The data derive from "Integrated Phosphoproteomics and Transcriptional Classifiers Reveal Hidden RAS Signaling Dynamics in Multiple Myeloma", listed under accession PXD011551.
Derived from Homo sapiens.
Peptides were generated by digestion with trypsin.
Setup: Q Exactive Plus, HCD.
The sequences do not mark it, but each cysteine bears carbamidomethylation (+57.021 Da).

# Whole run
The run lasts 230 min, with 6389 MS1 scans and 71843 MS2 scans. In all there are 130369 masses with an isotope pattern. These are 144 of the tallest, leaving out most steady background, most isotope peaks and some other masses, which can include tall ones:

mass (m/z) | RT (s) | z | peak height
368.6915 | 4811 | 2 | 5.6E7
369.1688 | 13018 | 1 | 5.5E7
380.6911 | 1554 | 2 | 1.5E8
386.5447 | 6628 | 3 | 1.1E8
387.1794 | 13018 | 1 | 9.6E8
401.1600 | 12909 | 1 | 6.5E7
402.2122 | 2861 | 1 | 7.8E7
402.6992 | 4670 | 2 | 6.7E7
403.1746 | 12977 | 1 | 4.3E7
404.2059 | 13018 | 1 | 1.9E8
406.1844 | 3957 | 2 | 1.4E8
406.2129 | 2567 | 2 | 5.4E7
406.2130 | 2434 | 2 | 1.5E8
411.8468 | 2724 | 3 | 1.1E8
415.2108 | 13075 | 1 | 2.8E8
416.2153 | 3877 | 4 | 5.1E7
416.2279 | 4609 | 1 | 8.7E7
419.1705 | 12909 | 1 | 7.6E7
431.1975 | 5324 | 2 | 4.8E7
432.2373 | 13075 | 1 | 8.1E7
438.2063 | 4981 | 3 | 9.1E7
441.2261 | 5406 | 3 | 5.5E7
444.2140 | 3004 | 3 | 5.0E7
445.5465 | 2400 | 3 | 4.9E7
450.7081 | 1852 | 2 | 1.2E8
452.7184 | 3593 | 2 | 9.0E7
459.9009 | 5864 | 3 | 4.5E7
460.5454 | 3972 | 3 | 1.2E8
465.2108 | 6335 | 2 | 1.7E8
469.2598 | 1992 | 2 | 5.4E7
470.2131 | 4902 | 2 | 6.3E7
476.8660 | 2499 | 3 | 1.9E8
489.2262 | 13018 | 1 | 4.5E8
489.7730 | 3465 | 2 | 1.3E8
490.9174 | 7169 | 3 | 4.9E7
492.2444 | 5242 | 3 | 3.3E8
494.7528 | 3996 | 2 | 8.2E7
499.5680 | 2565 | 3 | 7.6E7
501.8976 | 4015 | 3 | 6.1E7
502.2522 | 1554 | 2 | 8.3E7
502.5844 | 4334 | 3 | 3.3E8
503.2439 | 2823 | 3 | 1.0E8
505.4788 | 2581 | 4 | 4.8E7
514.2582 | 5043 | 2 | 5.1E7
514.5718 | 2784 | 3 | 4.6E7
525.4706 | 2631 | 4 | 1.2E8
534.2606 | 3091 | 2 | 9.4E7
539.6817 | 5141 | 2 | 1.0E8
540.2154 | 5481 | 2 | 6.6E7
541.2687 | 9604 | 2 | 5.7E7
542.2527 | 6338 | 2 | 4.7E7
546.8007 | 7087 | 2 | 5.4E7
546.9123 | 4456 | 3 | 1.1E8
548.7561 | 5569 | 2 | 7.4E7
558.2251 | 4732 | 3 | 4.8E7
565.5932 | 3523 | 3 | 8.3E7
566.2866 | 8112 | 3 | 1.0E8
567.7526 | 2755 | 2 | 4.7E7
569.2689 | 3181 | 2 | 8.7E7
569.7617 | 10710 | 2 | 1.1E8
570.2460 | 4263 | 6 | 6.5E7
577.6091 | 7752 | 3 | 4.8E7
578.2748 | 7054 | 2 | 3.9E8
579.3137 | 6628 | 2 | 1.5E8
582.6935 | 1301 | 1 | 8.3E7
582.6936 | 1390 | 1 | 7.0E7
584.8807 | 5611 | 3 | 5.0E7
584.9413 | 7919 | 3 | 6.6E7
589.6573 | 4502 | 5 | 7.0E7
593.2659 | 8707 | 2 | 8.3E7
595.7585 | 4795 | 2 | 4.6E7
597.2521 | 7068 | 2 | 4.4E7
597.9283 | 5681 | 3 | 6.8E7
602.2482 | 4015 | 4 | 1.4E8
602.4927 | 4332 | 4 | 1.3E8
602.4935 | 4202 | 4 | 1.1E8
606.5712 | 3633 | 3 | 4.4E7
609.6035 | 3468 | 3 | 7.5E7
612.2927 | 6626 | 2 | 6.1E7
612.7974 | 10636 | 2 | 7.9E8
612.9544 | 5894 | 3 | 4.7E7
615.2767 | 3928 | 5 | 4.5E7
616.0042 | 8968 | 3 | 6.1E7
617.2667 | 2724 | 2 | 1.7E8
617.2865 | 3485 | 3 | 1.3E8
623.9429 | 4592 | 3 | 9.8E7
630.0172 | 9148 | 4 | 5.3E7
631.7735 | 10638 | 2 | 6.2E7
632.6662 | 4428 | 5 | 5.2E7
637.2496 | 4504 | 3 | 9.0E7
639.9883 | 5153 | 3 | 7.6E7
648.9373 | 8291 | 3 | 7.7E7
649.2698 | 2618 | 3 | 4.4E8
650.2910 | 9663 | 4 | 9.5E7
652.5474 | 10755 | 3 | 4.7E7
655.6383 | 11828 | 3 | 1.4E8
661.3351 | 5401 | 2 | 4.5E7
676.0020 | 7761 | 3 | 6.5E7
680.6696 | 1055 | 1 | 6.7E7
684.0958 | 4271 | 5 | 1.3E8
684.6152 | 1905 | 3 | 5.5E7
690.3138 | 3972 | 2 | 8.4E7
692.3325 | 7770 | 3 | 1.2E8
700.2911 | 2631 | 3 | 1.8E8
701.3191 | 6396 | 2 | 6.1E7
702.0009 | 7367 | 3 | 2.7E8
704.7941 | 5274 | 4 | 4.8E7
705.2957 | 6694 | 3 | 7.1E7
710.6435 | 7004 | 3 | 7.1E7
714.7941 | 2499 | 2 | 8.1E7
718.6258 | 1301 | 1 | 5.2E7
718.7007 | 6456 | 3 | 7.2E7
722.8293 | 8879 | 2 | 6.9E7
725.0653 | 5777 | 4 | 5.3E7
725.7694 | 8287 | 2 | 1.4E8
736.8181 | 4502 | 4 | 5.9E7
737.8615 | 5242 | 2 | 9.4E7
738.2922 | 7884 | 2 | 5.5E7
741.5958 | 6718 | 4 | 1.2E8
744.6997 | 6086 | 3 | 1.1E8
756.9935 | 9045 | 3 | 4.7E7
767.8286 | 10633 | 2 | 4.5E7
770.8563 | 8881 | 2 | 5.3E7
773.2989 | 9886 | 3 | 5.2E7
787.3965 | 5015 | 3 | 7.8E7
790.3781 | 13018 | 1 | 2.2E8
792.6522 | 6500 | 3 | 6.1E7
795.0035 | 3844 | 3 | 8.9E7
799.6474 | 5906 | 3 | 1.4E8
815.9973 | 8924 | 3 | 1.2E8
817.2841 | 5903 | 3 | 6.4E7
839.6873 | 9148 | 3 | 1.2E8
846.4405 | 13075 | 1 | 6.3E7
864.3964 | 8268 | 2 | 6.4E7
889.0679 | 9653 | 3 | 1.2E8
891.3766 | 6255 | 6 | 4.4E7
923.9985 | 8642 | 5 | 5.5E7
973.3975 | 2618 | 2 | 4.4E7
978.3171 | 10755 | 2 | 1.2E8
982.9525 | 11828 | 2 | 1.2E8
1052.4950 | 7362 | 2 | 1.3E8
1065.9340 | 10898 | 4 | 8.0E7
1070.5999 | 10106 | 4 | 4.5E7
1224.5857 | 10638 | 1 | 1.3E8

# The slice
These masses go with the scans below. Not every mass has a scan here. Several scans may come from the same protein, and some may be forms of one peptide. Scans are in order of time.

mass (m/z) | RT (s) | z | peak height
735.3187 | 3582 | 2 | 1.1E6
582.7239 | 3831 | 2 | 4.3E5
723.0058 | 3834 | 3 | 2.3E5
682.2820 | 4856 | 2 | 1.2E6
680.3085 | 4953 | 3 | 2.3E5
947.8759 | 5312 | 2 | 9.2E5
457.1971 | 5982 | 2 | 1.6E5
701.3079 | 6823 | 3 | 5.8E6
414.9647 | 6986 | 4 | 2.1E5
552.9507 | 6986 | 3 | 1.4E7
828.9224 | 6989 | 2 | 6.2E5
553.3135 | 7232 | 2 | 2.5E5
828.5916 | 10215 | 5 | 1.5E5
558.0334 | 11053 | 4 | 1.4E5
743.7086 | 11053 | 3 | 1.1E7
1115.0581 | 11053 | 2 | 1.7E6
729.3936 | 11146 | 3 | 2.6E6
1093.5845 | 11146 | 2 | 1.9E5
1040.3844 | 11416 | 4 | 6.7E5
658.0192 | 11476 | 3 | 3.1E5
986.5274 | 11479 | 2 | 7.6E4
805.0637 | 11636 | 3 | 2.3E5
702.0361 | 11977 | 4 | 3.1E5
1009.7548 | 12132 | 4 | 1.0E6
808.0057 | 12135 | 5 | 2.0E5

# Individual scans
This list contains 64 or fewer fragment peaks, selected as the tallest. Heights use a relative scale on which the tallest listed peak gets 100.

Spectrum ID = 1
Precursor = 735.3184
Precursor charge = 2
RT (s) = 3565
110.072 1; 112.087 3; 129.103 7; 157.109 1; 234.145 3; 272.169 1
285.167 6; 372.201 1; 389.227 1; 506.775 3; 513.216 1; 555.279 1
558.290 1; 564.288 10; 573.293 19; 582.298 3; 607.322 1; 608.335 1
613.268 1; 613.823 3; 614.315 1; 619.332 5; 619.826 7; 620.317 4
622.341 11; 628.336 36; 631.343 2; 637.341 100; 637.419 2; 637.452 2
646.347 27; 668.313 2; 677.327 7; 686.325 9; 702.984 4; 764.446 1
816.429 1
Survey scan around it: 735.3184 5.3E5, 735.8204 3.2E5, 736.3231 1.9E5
Peak labels:
y2 +SK 234.15
y5 +FNL 608.34
y6 +R 764.45
b2 +RQ 285.17
b3 +S 372.20
y1-H2O 129.10
b8-H3PO4++ 513.22
b10-H3PO4++ 613.27
p-H3PO4++ 686.33
imm(R-NH3) 112.09
Possible sequences:
* RQSS(+79.97)S(+79.97)RFNLSK: 70%
* RQS(+79.97)S(+79.97)SRFNLSK: 10%
* RQS(+79.97)SS(+79.97)RFNLSK: 10%
From: Serine/threonine-protein phosphatase 2A 56 kDa regulatory subunit delta isoform (PPP2R5D, Q14738)

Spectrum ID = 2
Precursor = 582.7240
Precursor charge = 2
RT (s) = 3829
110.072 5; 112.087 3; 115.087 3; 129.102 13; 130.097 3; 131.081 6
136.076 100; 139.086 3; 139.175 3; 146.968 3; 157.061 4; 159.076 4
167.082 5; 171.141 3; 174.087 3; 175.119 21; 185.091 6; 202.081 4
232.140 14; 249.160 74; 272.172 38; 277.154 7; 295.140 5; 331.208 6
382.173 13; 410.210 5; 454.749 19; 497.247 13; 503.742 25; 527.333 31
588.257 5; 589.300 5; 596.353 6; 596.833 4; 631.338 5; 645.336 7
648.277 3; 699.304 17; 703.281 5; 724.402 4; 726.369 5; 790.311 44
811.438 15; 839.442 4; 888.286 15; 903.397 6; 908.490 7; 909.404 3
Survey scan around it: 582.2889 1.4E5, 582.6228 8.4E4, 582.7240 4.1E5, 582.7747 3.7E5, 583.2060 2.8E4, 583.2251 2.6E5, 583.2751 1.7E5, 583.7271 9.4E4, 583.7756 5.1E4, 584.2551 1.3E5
Peak labels:
y1 +R 175.12
y2 +P 272.17
y7 888.29
b2 +YL 277.15
y5-H3PO4 588.26
y6-H3PO4 703.28
y7-H3PO4 790.31
y8-H3PO4 903.40
a2 249.16
imm(R-NH3) 112.09
imm(Y) 136.08
Possible sequences:
* YLSDSCS(+79.97)PR: 65%
* YLSDS(+79.97)CSPR: 30%
From: Conserved oligomeric Golgi complex subunit 7 (COG7, P83436)

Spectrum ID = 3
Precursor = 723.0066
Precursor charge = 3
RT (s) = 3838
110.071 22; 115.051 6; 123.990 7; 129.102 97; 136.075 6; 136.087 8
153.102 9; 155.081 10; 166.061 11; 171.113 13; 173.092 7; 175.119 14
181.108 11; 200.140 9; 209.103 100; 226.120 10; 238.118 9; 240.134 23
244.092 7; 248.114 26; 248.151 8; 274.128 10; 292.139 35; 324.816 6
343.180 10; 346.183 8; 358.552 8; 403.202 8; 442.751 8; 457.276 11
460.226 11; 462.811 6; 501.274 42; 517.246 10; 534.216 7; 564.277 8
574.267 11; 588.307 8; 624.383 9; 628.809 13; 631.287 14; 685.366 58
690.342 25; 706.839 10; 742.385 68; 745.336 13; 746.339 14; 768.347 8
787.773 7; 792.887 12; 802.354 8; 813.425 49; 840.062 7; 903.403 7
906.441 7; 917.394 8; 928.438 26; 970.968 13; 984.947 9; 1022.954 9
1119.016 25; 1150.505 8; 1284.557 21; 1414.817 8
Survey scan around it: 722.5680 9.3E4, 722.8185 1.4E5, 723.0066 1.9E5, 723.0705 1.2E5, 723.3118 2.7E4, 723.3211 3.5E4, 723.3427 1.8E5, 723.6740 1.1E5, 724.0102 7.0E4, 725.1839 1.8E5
Peak labels:
y1 +R 175.12
y4 +PQT 501.27
y5 +S 588.31
y6 +P 685.37
y6++ 343.18
y7 +G 742.39
y8 +A 813.43
y9 +D 928.44
y13-H3PO4 1284.56
y14-H3PO4++ 706.84
y16-H3PO4++ 792.89
y18-H3PO4++ 906.44
y19-H3PO4++ 970.97
b2-H2O 240.13
b12-H3PO4++ 628.81
p-H3PO4+++ 690.34
internal AGP 226.12
internal DAG 244.09
Possible sequences:
* KENITAKAS(+79.97)SEDAGPSPQTR: 50%
* KENITAKASS(+79.97)EDAGPSPQTR: 45%
From: Sickle tail protein homolog (KIAA1217, Q5T5P2)

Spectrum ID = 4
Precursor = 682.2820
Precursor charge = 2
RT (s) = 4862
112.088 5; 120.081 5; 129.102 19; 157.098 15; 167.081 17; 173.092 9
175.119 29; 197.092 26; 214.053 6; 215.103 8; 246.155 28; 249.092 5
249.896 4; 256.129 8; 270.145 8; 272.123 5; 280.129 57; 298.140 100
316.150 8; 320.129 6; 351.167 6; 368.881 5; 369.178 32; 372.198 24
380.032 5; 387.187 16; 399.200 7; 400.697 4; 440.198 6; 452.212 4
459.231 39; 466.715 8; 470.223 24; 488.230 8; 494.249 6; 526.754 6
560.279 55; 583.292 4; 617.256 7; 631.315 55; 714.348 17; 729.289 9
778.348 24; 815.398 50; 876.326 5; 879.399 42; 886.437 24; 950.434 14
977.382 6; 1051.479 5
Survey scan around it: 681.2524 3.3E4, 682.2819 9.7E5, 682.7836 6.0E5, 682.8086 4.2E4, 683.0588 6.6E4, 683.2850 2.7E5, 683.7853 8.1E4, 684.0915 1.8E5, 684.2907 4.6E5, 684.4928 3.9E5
Peak labels:
y1 +R 175.12
y2 +A 246.16
y7 729.29
y8 +M(+15.99) 876.33
y9 +T 977.38
b2 +(+42.01)-AT 215.10
b3 +T 316.15
b4 +A 387.19
b5 +T 488.23
y4-H3PO4 372.20
y5-H3PO4 459.23
y6-H3PO4 560.28
y7-H3PO4 631.32
y8-H3PO4 778.35
y9-H3PO4 879.40
y9-H3PO4++ 440.20
y10-H3PO4 950.43
y11-H3PO4 1051.48
b2-H2O 197.09
b3-H2O 298.14
b4-H2O 369.18
b5-H2O 470.22
b6-H2O 617.26
internal TA 173.09
internal TM(+15.99) 249.09
internal ATM(+15.99) 320.13
imm(R-NH3) 112.09
Possible sequences:
* (+42.01)-ATTATM(+15.99)ATSGS(+79.97)AR: 90%
* (+42.01)-ATTATM(+15.99)ATS(+79.97)GSAR: 5%
From: Eukaryotic initiation factor 4A-III (EIF4A3, P38919)

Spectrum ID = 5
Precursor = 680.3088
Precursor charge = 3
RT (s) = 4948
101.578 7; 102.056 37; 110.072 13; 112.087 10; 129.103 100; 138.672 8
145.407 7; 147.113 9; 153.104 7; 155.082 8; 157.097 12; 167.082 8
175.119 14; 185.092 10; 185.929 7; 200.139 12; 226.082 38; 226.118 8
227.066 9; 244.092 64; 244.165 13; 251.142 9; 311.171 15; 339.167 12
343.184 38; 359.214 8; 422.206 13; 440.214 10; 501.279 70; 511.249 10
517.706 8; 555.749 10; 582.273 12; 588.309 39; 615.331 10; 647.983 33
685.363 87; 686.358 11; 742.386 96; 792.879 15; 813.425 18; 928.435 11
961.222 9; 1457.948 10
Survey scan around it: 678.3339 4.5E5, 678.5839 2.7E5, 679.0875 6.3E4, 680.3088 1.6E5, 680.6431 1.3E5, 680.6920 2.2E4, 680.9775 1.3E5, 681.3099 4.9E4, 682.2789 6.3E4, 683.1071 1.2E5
Peak labels:
y1 +R 175.12
y4 +PQT 501.28
y4++ 251.14
y5 +S 588.31
y6 +P 685.36
y6++ 343.18
y7 +G 742.39
y8 +A 813.43
b2 +EN 244.09
y16-H3PO4++ 792.88
b2-H2O 226.08
b2-NH3 227.07
b3-H2O 339.17
b4-H2O 440.21
b5-H2O 511.25
a1 102.06
internal GP 155.08
internal PS-CO 157.10
internal PS-H2O 167.08
internal PS 185.09
internal AK 200.14
internal PQ 226.12
imm(R-NH3) 112.09
Possible sequences:
* ENITAKAS(+79.97)SEDAGPSPQTR: 45%
* ENITAKASS(+79.97)EDAGPSPQTR: 35%
* ENIT(+79.97)AKASSEDAGPSPQTR: 20%
From: Sickle tail protein homolog (KIAA1217, Q5T5P2)

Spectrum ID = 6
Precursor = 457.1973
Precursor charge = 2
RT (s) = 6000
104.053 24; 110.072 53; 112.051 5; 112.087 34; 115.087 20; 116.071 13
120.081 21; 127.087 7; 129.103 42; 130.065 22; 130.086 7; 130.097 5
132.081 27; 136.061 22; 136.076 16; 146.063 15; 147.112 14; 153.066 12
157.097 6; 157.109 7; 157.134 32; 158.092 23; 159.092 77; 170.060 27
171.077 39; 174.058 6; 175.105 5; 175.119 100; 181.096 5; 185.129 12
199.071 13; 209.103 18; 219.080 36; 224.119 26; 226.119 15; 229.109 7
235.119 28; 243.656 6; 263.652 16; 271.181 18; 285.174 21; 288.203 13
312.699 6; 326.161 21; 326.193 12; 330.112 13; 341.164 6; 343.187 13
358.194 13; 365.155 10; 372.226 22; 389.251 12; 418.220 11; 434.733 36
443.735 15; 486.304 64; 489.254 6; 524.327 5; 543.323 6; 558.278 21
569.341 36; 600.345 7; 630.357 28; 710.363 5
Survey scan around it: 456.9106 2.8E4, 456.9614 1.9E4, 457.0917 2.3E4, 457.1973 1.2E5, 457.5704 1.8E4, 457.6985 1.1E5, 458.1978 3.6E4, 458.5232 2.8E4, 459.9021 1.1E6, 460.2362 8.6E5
Peak labels:
y1 +R 175.12
y2 +I 288.20
y3 +T 389.25
y4 +P 486.30
y4++ 243.66
y1-H2O 157.11
y1-NH3 158.09
y3-NH3 372.23
y5-H3PO4 569.34
y5-H3PO4++ 285.17
b3-H3PO4 330.11
a2 219.08
imm(M) 104.05
imm(R-NH3) 112.09
Possible sequences:
* DMT(+79.97)PTIR: 99%
From: Receptor-binding cancer antigen expressed on SiSo cells (EBAG9, O00559)

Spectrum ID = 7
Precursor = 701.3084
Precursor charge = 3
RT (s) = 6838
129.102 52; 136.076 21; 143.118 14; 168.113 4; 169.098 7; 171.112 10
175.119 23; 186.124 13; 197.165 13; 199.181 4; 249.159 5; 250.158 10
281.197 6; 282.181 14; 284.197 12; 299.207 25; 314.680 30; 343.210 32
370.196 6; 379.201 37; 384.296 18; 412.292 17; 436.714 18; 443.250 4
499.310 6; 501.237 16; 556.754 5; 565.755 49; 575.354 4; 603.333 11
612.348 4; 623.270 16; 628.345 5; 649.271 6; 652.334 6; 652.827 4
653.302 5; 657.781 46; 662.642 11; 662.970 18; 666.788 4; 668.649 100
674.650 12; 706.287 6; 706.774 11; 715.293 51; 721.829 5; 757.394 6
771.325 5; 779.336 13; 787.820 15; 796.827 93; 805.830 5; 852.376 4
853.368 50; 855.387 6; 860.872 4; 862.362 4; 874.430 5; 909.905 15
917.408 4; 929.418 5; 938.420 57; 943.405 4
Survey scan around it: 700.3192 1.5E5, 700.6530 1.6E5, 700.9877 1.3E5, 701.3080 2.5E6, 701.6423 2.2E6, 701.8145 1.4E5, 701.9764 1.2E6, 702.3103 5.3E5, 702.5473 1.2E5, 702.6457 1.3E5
Peak labels: no ion series assigned
Possible sequences: not identified

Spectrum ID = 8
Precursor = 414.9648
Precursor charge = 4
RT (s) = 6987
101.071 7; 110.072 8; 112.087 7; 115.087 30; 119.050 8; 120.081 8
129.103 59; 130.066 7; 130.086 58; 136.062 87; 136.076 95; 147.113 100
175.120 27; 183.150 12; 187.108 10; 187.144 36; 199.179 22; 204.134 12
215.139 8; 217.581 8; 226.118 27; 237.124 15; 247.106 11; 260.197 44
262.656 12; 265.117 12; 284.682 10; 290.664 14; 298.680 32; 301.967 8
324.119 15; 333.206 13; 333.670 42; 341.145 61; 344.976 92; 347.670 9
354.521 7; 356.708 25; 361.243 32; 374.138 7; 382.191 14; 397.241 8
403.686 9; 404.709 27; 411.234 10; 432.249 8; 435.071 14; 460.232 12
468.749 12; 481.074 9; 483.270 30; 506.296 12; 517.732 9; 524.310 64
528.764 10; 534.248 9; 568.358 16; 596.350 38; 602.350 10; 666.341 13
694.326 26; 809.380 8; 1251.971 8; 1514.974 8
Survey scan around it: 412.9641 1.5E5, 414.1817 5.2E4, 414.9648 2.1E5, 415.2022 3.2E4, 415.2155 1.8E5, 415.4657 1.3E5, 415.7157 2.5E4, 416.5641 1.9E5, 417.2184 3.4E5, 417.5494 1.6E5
Peak labels:
y1 +K 147.11
y2 +I 260.20
y3 +T 361.24
y4 +Y 524.31
y4++ 262.66
b5 694.33
b5++ 347.67
b7++ +PQ 460.23
b8++ +D 517.73
y1-H2O 129.10
y1-NH3 130.09
y4-H2O 506.30
b4-H3PO4 483.27
b5-H3PO4 596.35
b5-H3PO4++ 298.68
b7-H3PO4++ 411.23
b8-H3PO4++ 468.75
internal TI-CO 187.14
internal TI 215.14
internal PQ 226.12
internal YT-CO 237.12
internal YT-H2O 247.11
internal YT 265.12
internal PQD 341.15
imm(Q) 101.07
imm(R-NH3) 112.09
imm(Y) 136.08
Possible sequences:
* RKS(+79.97)ELPQDVYTIK: 99%
From: Serine/threonine-protein phosphatase 2A 56 kDa regulatory subunit delta isoform (PPP2R5D, Q14738)

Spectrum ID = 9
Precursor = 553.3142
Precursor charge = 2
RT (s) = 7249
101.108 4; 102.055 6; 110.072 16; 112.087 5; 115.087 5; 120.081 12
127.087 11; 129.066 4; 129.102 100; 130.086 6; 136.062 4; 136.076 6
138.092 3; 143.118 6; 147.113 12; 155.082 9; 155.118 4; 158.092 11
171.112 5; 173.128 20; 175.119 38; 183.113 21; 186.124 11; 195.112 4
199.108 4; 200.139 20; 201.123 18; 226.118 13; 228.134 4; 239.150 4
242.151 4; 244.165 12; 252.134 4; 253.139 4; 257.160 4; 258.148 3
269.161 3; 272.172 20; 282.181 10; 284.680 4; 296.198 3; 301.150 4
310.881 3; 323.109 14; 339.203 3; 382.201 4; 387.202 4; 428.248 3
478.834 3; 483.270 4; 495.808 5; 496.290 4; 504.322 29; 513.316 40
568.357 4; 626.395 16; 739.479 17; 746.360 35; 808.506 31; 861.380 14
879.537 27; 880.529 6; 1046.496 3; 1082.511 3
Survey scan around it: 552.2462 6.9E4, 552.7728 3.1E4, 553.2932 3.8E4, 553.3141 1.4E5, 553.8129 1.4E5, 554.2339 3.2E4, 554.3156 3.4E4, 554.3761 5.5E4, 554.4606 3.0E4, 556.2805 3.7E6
Peak labels:
y1 +R 175.12
y4 +PLQ 513.32
y4++ 257.16
y5 +L 626.40
y6 +L 739.48
b2 +KA 200.14
y1-NH3 158.09
y4-NH3 496.29
y7-H3PO4 808.51
y8-H3PO4 879.54
b2-NH3 183.11
b3-H3PO4 269.16
a1 101.11
p-H3PO4++ 504.32
internal PLQ 339.20
imm(R-NH3) 112.09
Possible sequences:
* KAS(+79.97)LLPLQR: 90%
From: Ankyrin repeat domain-containing protein 33B (ANKRD33B, A6NCL7)

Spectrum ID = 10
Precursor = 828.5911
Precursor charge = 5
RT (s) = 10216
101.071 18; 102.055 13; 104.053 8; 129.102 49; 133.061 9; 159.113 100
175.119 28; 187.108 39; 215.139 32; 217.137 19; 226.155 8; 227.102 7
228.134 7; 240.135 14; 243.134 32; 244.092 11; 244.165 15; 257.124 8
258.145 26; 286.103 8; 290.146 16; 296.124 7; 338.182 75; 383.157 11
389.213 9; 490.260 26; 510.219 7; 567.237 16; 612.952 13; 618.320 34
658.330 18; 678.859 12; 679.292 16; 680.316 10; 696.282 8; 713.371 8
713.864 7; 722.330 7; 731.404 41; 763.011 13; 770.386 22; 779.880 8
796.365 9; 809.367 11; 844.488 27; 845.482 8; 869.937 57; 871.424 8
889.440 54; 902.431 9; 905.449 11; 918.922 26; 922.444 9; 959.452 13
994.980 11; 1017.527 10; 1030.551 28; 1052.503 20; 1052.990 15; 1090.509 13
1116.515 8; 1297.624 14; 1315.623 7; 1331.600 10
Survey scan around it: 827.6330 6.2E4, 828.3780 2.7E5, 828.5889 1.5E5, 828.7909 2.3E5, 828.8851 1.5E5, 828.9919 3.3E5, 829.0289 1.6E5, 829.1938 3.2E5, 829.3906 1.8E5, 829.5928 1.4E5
Peak labels:
y1 +R 175.12
y2 +Y 338.18
y5 +PED 679.29
y7 +PL 889.44
y8 +K 1017.53
y11++ +PEL 678.86
y15++ 918.92
y15+++ 612.95
y28+++ 1090.51
b2 +SV 187.11
b3 +A 258.15
b16++ 902.43
b18++ +GQ 994.98
b19++ +D 1052.50
b20++ +Q 1116.52
y7-H2O 871.42
y12-H3PO4++ 713.37
y15-H3PO4++ 869.94
y16-H3PO4++ 905.45
b3-H2O 240.14
b17-NH3++ 922.44
a2 159.11
internal EL-CO 215.14
internal KP 226.16
internal PE 227.10
internal EL 243.13
internal QD 244.09
internal QQ 257.12
imm(Q) 101.07
imm(E) 102.06
imm(M) 104.05
Possible sequences:
* SVAMQQKPTAYVRPMDGQDQAPSES(+79.97)PELKPLPEDYR: 85%
From: AF4/FMR2 family member 1 (AFF1, P51825)

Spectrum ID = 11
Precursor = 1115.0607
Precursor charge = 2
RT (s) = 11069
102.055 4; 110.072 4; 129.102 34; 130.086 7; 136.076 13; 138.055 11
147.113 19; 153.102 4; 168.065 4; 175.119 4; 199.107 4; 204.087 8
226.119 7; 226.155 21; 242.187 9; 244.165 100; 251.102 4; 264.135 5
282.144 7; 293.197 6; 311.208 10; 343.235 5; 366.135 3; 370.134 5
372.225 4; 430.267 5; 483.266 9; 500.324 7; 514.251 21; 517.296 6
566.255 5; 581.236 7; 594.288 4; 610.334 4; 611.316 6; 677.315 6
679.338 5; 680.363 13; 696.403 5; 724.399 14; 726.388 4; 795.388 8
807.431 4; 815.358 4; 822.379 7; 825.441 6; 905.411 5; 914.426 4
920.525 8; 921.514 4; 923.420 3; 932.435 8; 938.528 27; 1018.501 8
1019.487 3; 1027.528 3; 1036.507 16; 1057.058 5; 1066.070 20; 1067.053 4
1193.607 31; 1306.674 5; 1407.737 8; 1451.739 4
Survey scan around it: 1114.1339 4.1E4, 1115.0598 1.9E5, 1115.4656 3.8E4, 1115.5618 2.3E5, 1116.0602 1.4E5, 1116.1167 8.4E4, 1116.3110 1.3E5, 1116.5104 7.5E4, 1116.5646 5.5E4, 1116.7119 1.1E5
Peak labels:
y1 +K 147.11
y2 +P 244.17
y3 +V 343.24
y4 +S 430.27
y5 +S 517.30
y6 +Y 680.36
y7 +D 795.39
y11 1193.61
y13 +TL 1407.74
b2 +KL 242.19
b5 +S(+79.97)GD 581.24
b7 +QI 822.38
b8 +T 923.42
b9 +L 1036.51
y1-H2O 129.10
y1-NH3 130.09
y2-H2O 226.16
b3-H3PO4 311.21
b6-H3PO4 611.32
b7-H3PO4 724.40
b8-H3PO4 825.44
b8-H2O 905.41
b9-H3PO4 938.53
b9-H2O 1018.50
b9-NH3 1019.49
b14-H3PO4++ 726.39
p-H3PO4++ 1066.07
internal PT 199.11
internal YS 251.10
internal PTTVD 514.25
internal PTTVDY 677.32
imm(Y) 136.08
Possible sequences:
* KLS(+79.97)GDQITLPTTVDYSSVPK: 99%
From: Receptor-binding cancer antigen expressed on SiSo cells (EBAG9, O00559)

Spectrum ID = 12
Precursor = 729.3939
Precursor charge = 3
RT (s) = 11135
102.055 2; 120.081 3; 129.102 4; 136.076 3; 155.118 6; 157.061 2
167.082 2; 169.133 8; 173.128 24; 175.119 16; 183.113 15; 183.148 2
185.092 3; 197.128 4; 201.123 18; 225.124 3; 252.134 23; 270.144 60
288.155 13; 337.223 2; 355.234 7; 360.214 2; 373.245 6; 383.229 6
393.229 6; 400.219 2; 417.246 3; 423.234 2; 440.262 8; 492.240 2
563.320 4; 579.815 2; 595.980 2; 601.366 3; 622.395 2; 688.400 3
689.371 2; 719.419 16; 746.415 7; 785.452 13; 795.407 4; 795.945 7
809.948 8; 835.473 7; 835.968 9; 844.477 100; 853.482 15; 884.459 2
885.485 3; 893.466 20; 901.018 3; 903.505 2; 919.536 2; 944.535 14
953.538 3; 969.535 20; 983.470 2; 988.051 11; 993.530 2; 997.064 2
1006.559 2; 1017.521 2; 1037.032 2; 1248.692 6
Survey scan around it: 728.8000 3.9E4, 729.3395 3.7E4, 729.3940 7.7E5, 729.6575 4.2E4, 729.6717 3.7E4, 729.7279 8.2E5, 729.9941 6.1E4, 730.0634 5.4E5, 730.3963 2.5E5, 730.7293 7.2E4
Peak labels:
y1 +R 175.12
y3 +LE 417.25
y5 +AI 601.37
y6 +S 688.40
y7 +P 785.45
y7++ 393.23
y9 +PS 969.54
y14++ 795.41
y16++ +PV 893.47
y18++ +SL 993.53
y19++ +S 1037.03
b2 +IS 201.12
b3 +S 288.16
y3-NH3 400.22
y12-H3PO4 1248.69
y14-H3PO4++ 746.42
y15-H3PO4++ 795.95
y16-H3PO4++ 844.48
y16-H2O++ 884.46
y17-H3PO4++ 901.02
y18-H3PO4++ 944.54
y19-H3PO4++ 988.05
b2-H2O 183.11
b3-H2O 270.14
b4-H2O 383.23
b9-H2O 919.54
a2 173.13
internal PS-H2O 167.08
internal PV-CO 169.13
internal PS 185.09
internal PV 197.13
internal PVSR 440.26
imm(E) 102.06
Possible sequences:
* ISSLPVSRPIS(+79.97)PSPSAILER: 95%
From: Sickle tail protein homolog (KIAA1217, Q5T5P2)

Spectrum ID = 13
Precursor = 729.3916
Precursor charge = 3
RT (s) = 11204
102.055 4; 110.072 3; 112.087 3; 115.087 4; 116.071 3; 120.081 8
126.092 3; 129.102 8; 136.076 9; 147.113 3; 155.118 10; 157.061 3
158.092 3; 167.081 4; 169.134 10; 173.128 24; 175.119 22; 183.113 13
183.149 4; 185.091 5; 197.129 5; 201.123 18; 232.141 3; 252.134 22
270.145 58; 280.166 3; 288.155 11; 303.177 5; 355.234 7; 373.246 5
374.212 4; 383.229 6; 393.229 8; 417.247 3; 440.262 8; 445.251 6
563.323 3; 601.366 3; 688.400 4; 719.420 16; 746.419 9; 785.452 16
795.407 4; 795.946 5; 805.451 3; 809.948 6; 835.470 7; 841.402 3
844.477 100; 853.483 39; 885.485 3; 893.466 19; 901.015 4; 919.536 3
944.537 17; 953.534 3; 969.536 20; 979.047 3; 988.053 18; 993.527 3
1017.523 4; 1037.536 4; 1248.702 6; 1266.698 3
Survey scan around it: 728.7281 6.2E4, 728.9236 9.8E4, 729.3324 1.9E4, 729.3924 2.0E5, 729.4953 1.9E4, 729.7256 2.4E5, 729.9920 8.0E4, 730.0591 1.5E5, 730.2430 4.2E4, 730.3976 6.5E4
Same precursor as scan 12. Shared peaks include scan 12's y5, y6, y7, y7++, y9, y14++, y16++ and y18++.
Peak labels:
y1 +R 175.12
y3 +LE 417.25
y5 +AI 601.37
y6 +S 688.40
y7 +P 785.45
y7++ 393.23
y9 +PS 969.54
y14++ 795.41
y16++ +PV 893.47
y18++ +SL 993.53
b2 +IS 201.12
b3 +S 288.16
y1-NH3 158.09
y12-H3PO4 1248.70
y14-H3PO4++ 746.42
y15-H3PO4++ 795.95
y16-H3PO4++ 844.48
y17-H3PO4++ 901.02
y18-H3PO4++ 944.54
y19-H3PO4++ 988.05
b2-H2O 183.11
b3-H2O 270.15
b4-H2O 383.23
b9-H2O 919.54
a2 173.13
internal PS-H2O 167.08
internal PV-CO 169.13
internal PS 185.09
internal PV 197.13
internal PVSR 440.26
imm(E) 102.06
imm(R-NH3) 112.09
Possible sequences:
* ISSLPVSRPIS(+79.97)PSPSAILER: 80%
* ISSLPVS(+79.97)RPISPSPSAILER: 15%
From: Sickle tail protein homolog (KIAA1217, Q5T5P2)

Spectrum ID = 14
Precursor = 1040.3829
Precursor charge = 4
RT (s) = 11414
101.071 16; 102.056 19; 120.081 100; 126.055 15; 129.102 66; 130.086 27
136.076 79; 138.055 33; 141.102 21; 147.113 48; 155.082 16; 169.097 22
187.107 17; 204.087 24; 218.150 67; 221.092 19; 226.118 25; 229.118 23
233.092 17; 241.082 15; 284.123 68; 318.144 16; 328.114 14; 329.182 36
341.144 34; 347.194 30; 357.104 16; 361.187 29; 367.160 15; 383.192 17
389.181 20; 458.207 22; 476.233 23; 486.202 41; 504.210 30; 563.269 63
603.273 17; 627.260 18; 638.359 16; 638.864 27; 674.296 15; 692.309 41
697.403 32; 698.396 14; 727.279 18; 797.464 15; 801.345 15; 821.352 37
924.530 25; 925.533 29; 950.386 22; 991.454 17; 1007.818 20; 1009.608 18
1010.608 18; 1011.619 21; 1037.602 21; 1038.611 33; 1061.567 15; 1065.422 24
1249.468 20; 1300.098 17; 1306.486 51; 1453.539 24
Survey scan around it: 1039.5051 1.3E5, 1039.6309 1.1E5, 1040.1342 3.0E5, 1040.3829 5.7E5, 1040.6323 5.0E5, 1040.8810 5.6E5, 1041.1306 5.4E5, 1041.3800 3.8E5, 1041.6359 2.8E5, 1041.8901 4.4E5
Peak labels: no ion series assigned
Possible sequences: unassigned

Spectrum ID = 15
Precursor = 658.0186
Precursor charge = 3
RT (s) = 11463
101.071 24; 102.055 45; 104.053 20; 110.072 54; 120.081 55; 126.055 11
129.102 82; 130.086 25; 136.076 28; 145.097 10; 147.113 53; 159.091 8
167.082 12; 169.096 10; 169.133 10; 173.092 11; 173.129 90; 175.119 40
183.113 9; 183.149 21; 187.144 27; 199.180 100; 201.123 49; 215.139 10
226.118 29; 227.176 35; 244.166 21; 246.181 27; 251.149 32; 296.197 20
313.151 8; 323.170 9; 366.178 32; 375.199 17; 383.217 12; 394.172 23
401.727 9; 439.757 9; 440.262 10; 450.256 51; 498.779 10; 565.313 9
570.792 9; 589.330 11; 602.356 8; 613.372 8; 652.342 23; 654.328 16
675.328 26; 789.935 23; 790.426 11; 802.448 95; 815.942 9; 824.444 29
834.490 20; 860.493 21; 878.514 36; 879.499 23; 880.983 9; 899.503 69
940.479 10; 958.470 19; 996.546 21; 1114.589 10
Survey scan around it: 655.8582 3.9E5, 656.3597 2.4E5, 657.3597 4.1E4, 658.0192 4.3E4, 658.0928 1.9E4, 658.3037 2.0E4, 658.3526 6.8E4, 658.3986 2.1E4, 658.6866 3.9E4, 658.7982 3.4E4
Peak labels:
y1 +K 147.11
y2 +V 246.18
y7 802.45
y7++ 401.73
y8 +P 899.50
y8++ 450.26
y9 +P 996.55
y9++ 498.78
y14++ 789.94
b2 +LL 227.18
b3 +S(+79.97) 394.17
y1-H2O 129.10
y1-NH3 130.09
y15-H3PO4++ 824.44
y16-H3PO4++ 880.98
b3-H3PO4 296.20
b8-H3PO4 878.51
b8-H2O 958.47
b8-H3PO4++ 439.76
a2 199.18
a3 366.18
p-NH3+++ 652.34
internal SL-CO 173.13
internal SL-H2O 183.11
internal SL 201.12
internal PQ 226.12
internal PQS 313.15
internal PPQ 323.17
internal PPQSLM 654.33
imm(Q) 101.07
imm(M) 104.05
b8-H3PO4++ 13C 440.26
Possible sequences:
* LLS(+79.97)PLRDTPPPQSLMVK: 99%
From: AF4/FMR2 family member 1 (AFF1, P51825)

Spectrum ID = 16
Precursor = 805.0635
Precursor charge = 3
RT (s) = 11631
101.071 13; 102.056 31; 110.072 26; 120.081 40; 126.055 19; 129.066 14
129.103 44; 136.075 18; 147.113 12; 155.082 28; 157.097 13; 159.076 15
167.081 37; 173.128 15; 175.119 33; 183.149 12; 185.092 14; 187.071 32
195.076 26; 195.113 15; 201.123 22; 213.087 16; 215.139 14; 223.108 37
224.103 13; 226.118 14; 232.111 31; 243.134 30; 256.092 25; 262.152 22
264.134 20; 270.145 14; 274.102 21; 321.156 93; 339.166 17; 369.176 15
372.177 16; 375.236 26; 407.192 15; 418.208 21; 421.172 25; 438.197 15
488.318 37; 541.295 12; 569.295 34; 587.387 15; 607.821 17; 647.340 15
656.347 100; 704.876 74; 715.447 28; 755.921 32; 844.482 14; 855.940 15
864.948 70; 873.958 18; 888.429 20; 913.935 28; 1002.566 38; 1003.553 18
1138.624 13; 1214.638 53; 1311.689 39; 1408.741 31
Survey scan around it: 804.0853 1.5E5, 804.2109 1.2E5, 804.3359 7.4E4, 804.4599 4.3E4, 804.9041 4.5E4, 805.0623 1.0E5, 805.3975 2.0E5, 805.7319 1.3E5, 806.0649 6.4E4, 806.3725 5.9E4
Peak labels:
y1 +R 175.12
y2 +S 262.15
y3 +I 375.24
y4 +I 488.32
y5 +V 587.39
y6 +Q 715.45
y7 +E 844.48
y9 +GT 1002.57
y11 +PD 1214.64
y11++ 607.82
y12 +P 1311.69
y12++ 656.35
y13 +P 1408.74
y13++ 704.88
y17++ 913.94
b2 +GE 187.07
b3 +S 274.10
y12-H2O++ 647.34
y17-H3PO4++ 864.95
b3-H2O 256.09
b4-H2O 369.18
b6-H2O 569.30
a2 159.08
internal PG 155.08
internal SL-CO 173.13
internal PD-CO 185.09
internal PP 195.11
internal SL 201.12
internal PD 213.09
internal PPPD 407.19
imm(Q) 101.07
imm(E) 102.06
Possible sequences:
* GESLSLPGPS(+79.97)PPPDGTEQVIISR: 90%
* GESLS(+79.97)LPGPSPPPDGTEQVIISR: 5%
From: Protein Niban 1 (NIBAN1, Q9BZQ8)

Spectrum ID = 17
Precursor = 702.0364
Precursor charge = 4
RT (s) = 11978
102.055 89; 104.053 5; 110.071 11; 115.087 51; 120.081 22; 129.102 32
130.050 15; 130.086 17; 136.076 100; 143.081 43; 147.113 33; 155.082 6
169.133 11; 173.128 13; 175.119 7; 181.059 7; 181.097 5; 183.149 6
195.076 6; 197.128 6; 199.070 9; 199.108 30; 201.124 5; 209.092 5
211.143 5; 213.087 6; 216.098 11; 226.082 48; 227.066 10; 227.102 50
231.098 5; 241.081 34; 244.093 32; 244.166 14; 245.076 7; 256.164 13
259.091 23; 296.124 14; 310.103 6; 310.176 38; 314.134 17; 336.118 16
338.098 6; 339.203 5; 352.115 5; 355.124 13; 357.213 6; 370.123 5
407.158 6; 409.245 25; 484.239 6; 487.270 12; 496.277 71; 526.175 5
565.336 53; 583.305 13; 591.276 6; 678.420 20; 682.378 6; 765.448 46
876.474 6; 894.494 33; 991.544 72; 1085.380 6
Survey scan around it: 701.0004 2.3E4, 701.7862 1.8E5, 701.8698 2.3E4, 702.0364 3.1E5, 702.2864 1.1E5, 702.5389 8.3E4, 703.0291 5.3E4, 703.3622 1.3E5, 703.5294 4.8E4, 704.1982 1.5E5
Peak labels:
y1 +K 147.11
y2 +Y 310.18
y3 +V 409.25
y5 +GV 565.34
y6 +L 678.42
y7 +S 765.45
y8 +E 894.49
y9 +P 991.54
y9++ 496.28
b2 +AA 143.08
b6 591.28
y1-H2O 129.10
y1-NH3 130.09
y8-H2O 876.47
y9-H2O++ 487.27
b10-H3PO4 1085.38
a2 115.09
internal SL-CO 173.13
internal EP-CO 199.11
internal SL 201.12
internal EP-H2O 209.09
internal EN-CO 216.10
internal EN-H2O 226.08
internal EP 227.10
internal EE-CO 231.10
internal EE-H2O 241.08
internal EN 244.09
internal GVV 256.16
internal EE 259.09
internal PES-H2O 296.12
internal PES 314.13
internal YGD 336.12
internal SLGV 357.21
internal AYGD 407.16
internal PESLG 484.24
internal PESLGV 583.31
imm(E) 102.06
imm(Y) 136.08
Possible sequences:
* AAYGDLS(+79.97)S(+79.97)EEEEENEPESLGVVYK via the M+1 peak: 85%
From: E3 ubiquitin-protein ligase RNF113A (RNF113A, O15541)

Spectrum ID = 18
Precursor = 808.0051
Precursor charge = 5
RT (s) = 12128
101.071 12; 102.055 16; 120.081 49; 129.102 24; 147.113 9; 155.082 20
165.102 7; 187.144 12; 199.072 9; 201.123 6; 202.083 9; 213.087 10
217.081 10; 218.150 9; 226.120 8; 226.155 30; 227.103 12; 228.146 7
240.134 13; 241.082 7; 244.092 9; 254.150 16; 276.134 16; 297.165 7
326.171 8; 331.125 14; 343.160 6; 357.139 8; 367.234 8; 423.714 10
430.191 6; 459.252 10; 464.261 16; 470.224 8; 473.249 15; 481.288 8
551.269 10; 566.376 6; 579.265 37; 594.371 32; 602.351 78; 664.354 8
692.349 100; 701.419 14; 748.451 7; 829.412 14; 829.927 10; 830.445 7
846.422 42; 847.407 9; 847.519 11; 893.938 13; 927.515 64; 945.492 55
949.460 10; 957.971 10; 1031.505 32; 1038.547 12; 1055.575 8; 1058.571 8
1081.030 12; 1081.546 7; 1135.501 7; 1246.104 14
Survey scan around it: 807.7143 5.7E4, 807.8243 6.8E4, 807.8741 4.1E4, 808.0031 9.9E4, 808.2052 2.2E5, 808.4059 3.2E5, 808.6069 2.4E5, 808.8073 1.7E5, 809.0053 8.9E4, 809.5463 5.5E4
Peak labels:
y1 +K 147.11
y2 +A 218.15
y6 602.35
y7 +V 701.42
y9 +PE 927.52
y9++ 464.26
y10 +Q 1055.58
y15++ 829.41
y16++ +E 893.94
y17++ +Q 957.97
y18++ +F 1031.51
y19++ +V 1081.03
y22++ +SNE 1246.10
b2 +RA 228.15
b5 +S(+79.97)AI 579.27
b6 +L 692.35
b8 +PG 846.42
b8++ 423.71
b9 +V 945.49
b9++ 473.25
b10 +L 1058.57
y1-H2O 129.10
y2-NH3 201.12
y10-NH3 1038.55
y17-NH3++ 949.46
b3-H3PO4 297.17
b5-H3PO4 481.29
b6-H3PO4 594.37
b8-H3PO4 748.45
b9-H3PO4 847.52
a5 551.27
a6 664.35
internal PG 155.08
internal SE-H2O 199.07
internal SN 202.08
internal SE 217.08
internal QP 226.12
internal PE 227.10
internal NE 244.09
internal PGV 254.15
internal FQ 276.13
internal PEV 326.17
internal SNE 331.13
internal NEV 343.16
internal LPGV 367.23
internal SNEV 430.19
imm(Q) 101.07
imm(E) 102.06
imm(F) 120.08
Possible sequences:
* RAS(+79.97)AILPGVLGSETLSNEVFQESEEEKQPEVPSSLAK: 99%
From: Protein Niban 1 (NIBAN1, Q9BZQ8)

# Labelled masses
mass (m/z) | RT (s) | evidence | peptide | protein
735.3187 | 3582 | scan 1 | RQSS(+79.97)S(+79.97)RFNLSK (site uncertain) | PPP2R5D
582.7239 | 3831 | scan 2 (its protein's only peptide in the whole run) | YLSDSCS(+79.97)PR (site uncertain) | COG7 (rests on one peptide)
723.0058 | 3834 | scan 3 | KENITAKAS(+79.97)SEDAGPSPQTR (site uncertain) | KIAA1217
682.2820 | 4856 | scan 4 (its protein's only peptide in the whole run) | (+42.01)-ATTATM(+15.99)ATSGS(+79.97)AR (site uncertain) | EIF4A3 (rests on one peptide)
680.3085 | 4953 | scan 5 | ENITAKAS(+79.97)SEDAGPSPQTR (site uncertain) | KIAA1217
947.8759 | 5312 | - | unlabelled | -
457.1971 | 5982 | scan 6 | DMT(+79.97)PTIR | EBAG9
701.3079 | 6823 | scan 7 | unlabelled | -
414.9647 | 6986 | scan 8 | RKS(+79.97)ELPQDVYTIK | PPP2R5D
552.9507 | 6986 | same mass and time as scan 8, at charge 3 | RKS(+79.97)ELPQDVYTIK | PPP2R5D
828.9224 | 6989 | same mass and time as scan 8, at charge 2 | RKS(+79.97)ELPQDVYTIK | PPP2R5D
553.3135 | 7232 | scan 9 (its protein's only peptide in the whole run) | KAS(+79.97)LLPLQR | ANKRD33B (rests on one peptide)
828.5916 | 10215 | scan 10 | SVAMQQKPTAYVRPMDGQDQAPSES(+79.97)PELKPLPEDYR | AFF1
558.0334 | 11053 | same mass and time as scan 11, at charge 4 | KLS(+79.97)GDQITLPTTVDYSSVPK | EBAG9
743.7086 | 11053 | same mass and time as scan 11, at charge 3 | KLS(+79.97)GDQITLPTTVDYSSVPK | EBAG9
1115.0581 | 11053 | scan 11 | KLS(+79.97)GDQITLPTTVDYSSVPK | EBAG9
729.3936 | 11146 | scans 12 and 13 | ISSLPVSRPIS(+79.97)PSPSAILER | KIAA1217
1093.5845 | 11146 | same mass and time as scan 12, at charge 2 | ISSLPVSRPIS(+79.97)PSPSAILER | KIAA1217
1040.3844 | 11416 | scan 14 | unlabelled | -
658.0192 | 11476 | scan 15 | LLS(+79.97)PLRDTPPPQSLMVK | AFF1
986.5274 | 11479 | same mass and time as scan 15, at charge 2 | LLS(+79.97)PLRDTPPPQSLMVK | AFF1
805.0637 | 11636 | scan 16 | GESLSLPGPS(+79.97)PPPDGTEQVIISR (site uncertain) | NIBAN1
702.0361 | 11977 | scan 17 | AAYGDLS(+79.97)S(+79.97)EEEEENEPESLGVVYK via the M+1 peak | RNF113A
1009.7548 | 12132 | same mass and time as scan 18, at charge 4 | RAS(+79.97)AILPGVLGSETLSNEVFQESEEEKQPEVPSSLAK | NIBAN1
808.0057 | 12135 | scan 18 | RAS(+79.97)AILPGVLGSETLSNEVFQESEEEKQPEVPSSLAK | NIBAN1

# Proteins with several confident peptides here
- Scans 1 and 8: 2 peptides of Serine/threonine-protein phosphatase 2A 56 kDa regulatory subunit delta isoform (PPP2R5D, Q14738). These scans cover residues 86-96 and 571-583 of its 602 residues.
- Scans 3, 5, 12 and 13: 3 peptides of Sickle tail protein homolog (KIAA1217, Q5T5P2). These scans cover residues 351-370 and 1076-1095 of its 1943 residues.
- Scans 6 and 11: 2 peptides of Receptor-binding cancer antigen expressed on SiSo cells (EBAG9, O00559). These scans cover residues 34-53 and 97-103 of its 213 residues.
- Scans 10 and 15: 2 peptides of AF4/FMR2 family member 1 (AFF1, P51825). These scans cover residues 283-318 and 748-764 of its 1210 residues.
- Scans 16 and 18: 2 peptides of Protein Niban 1 (NIBAN1, Q9BZQ8). These scans cover residues 600-659 of its 928 residues.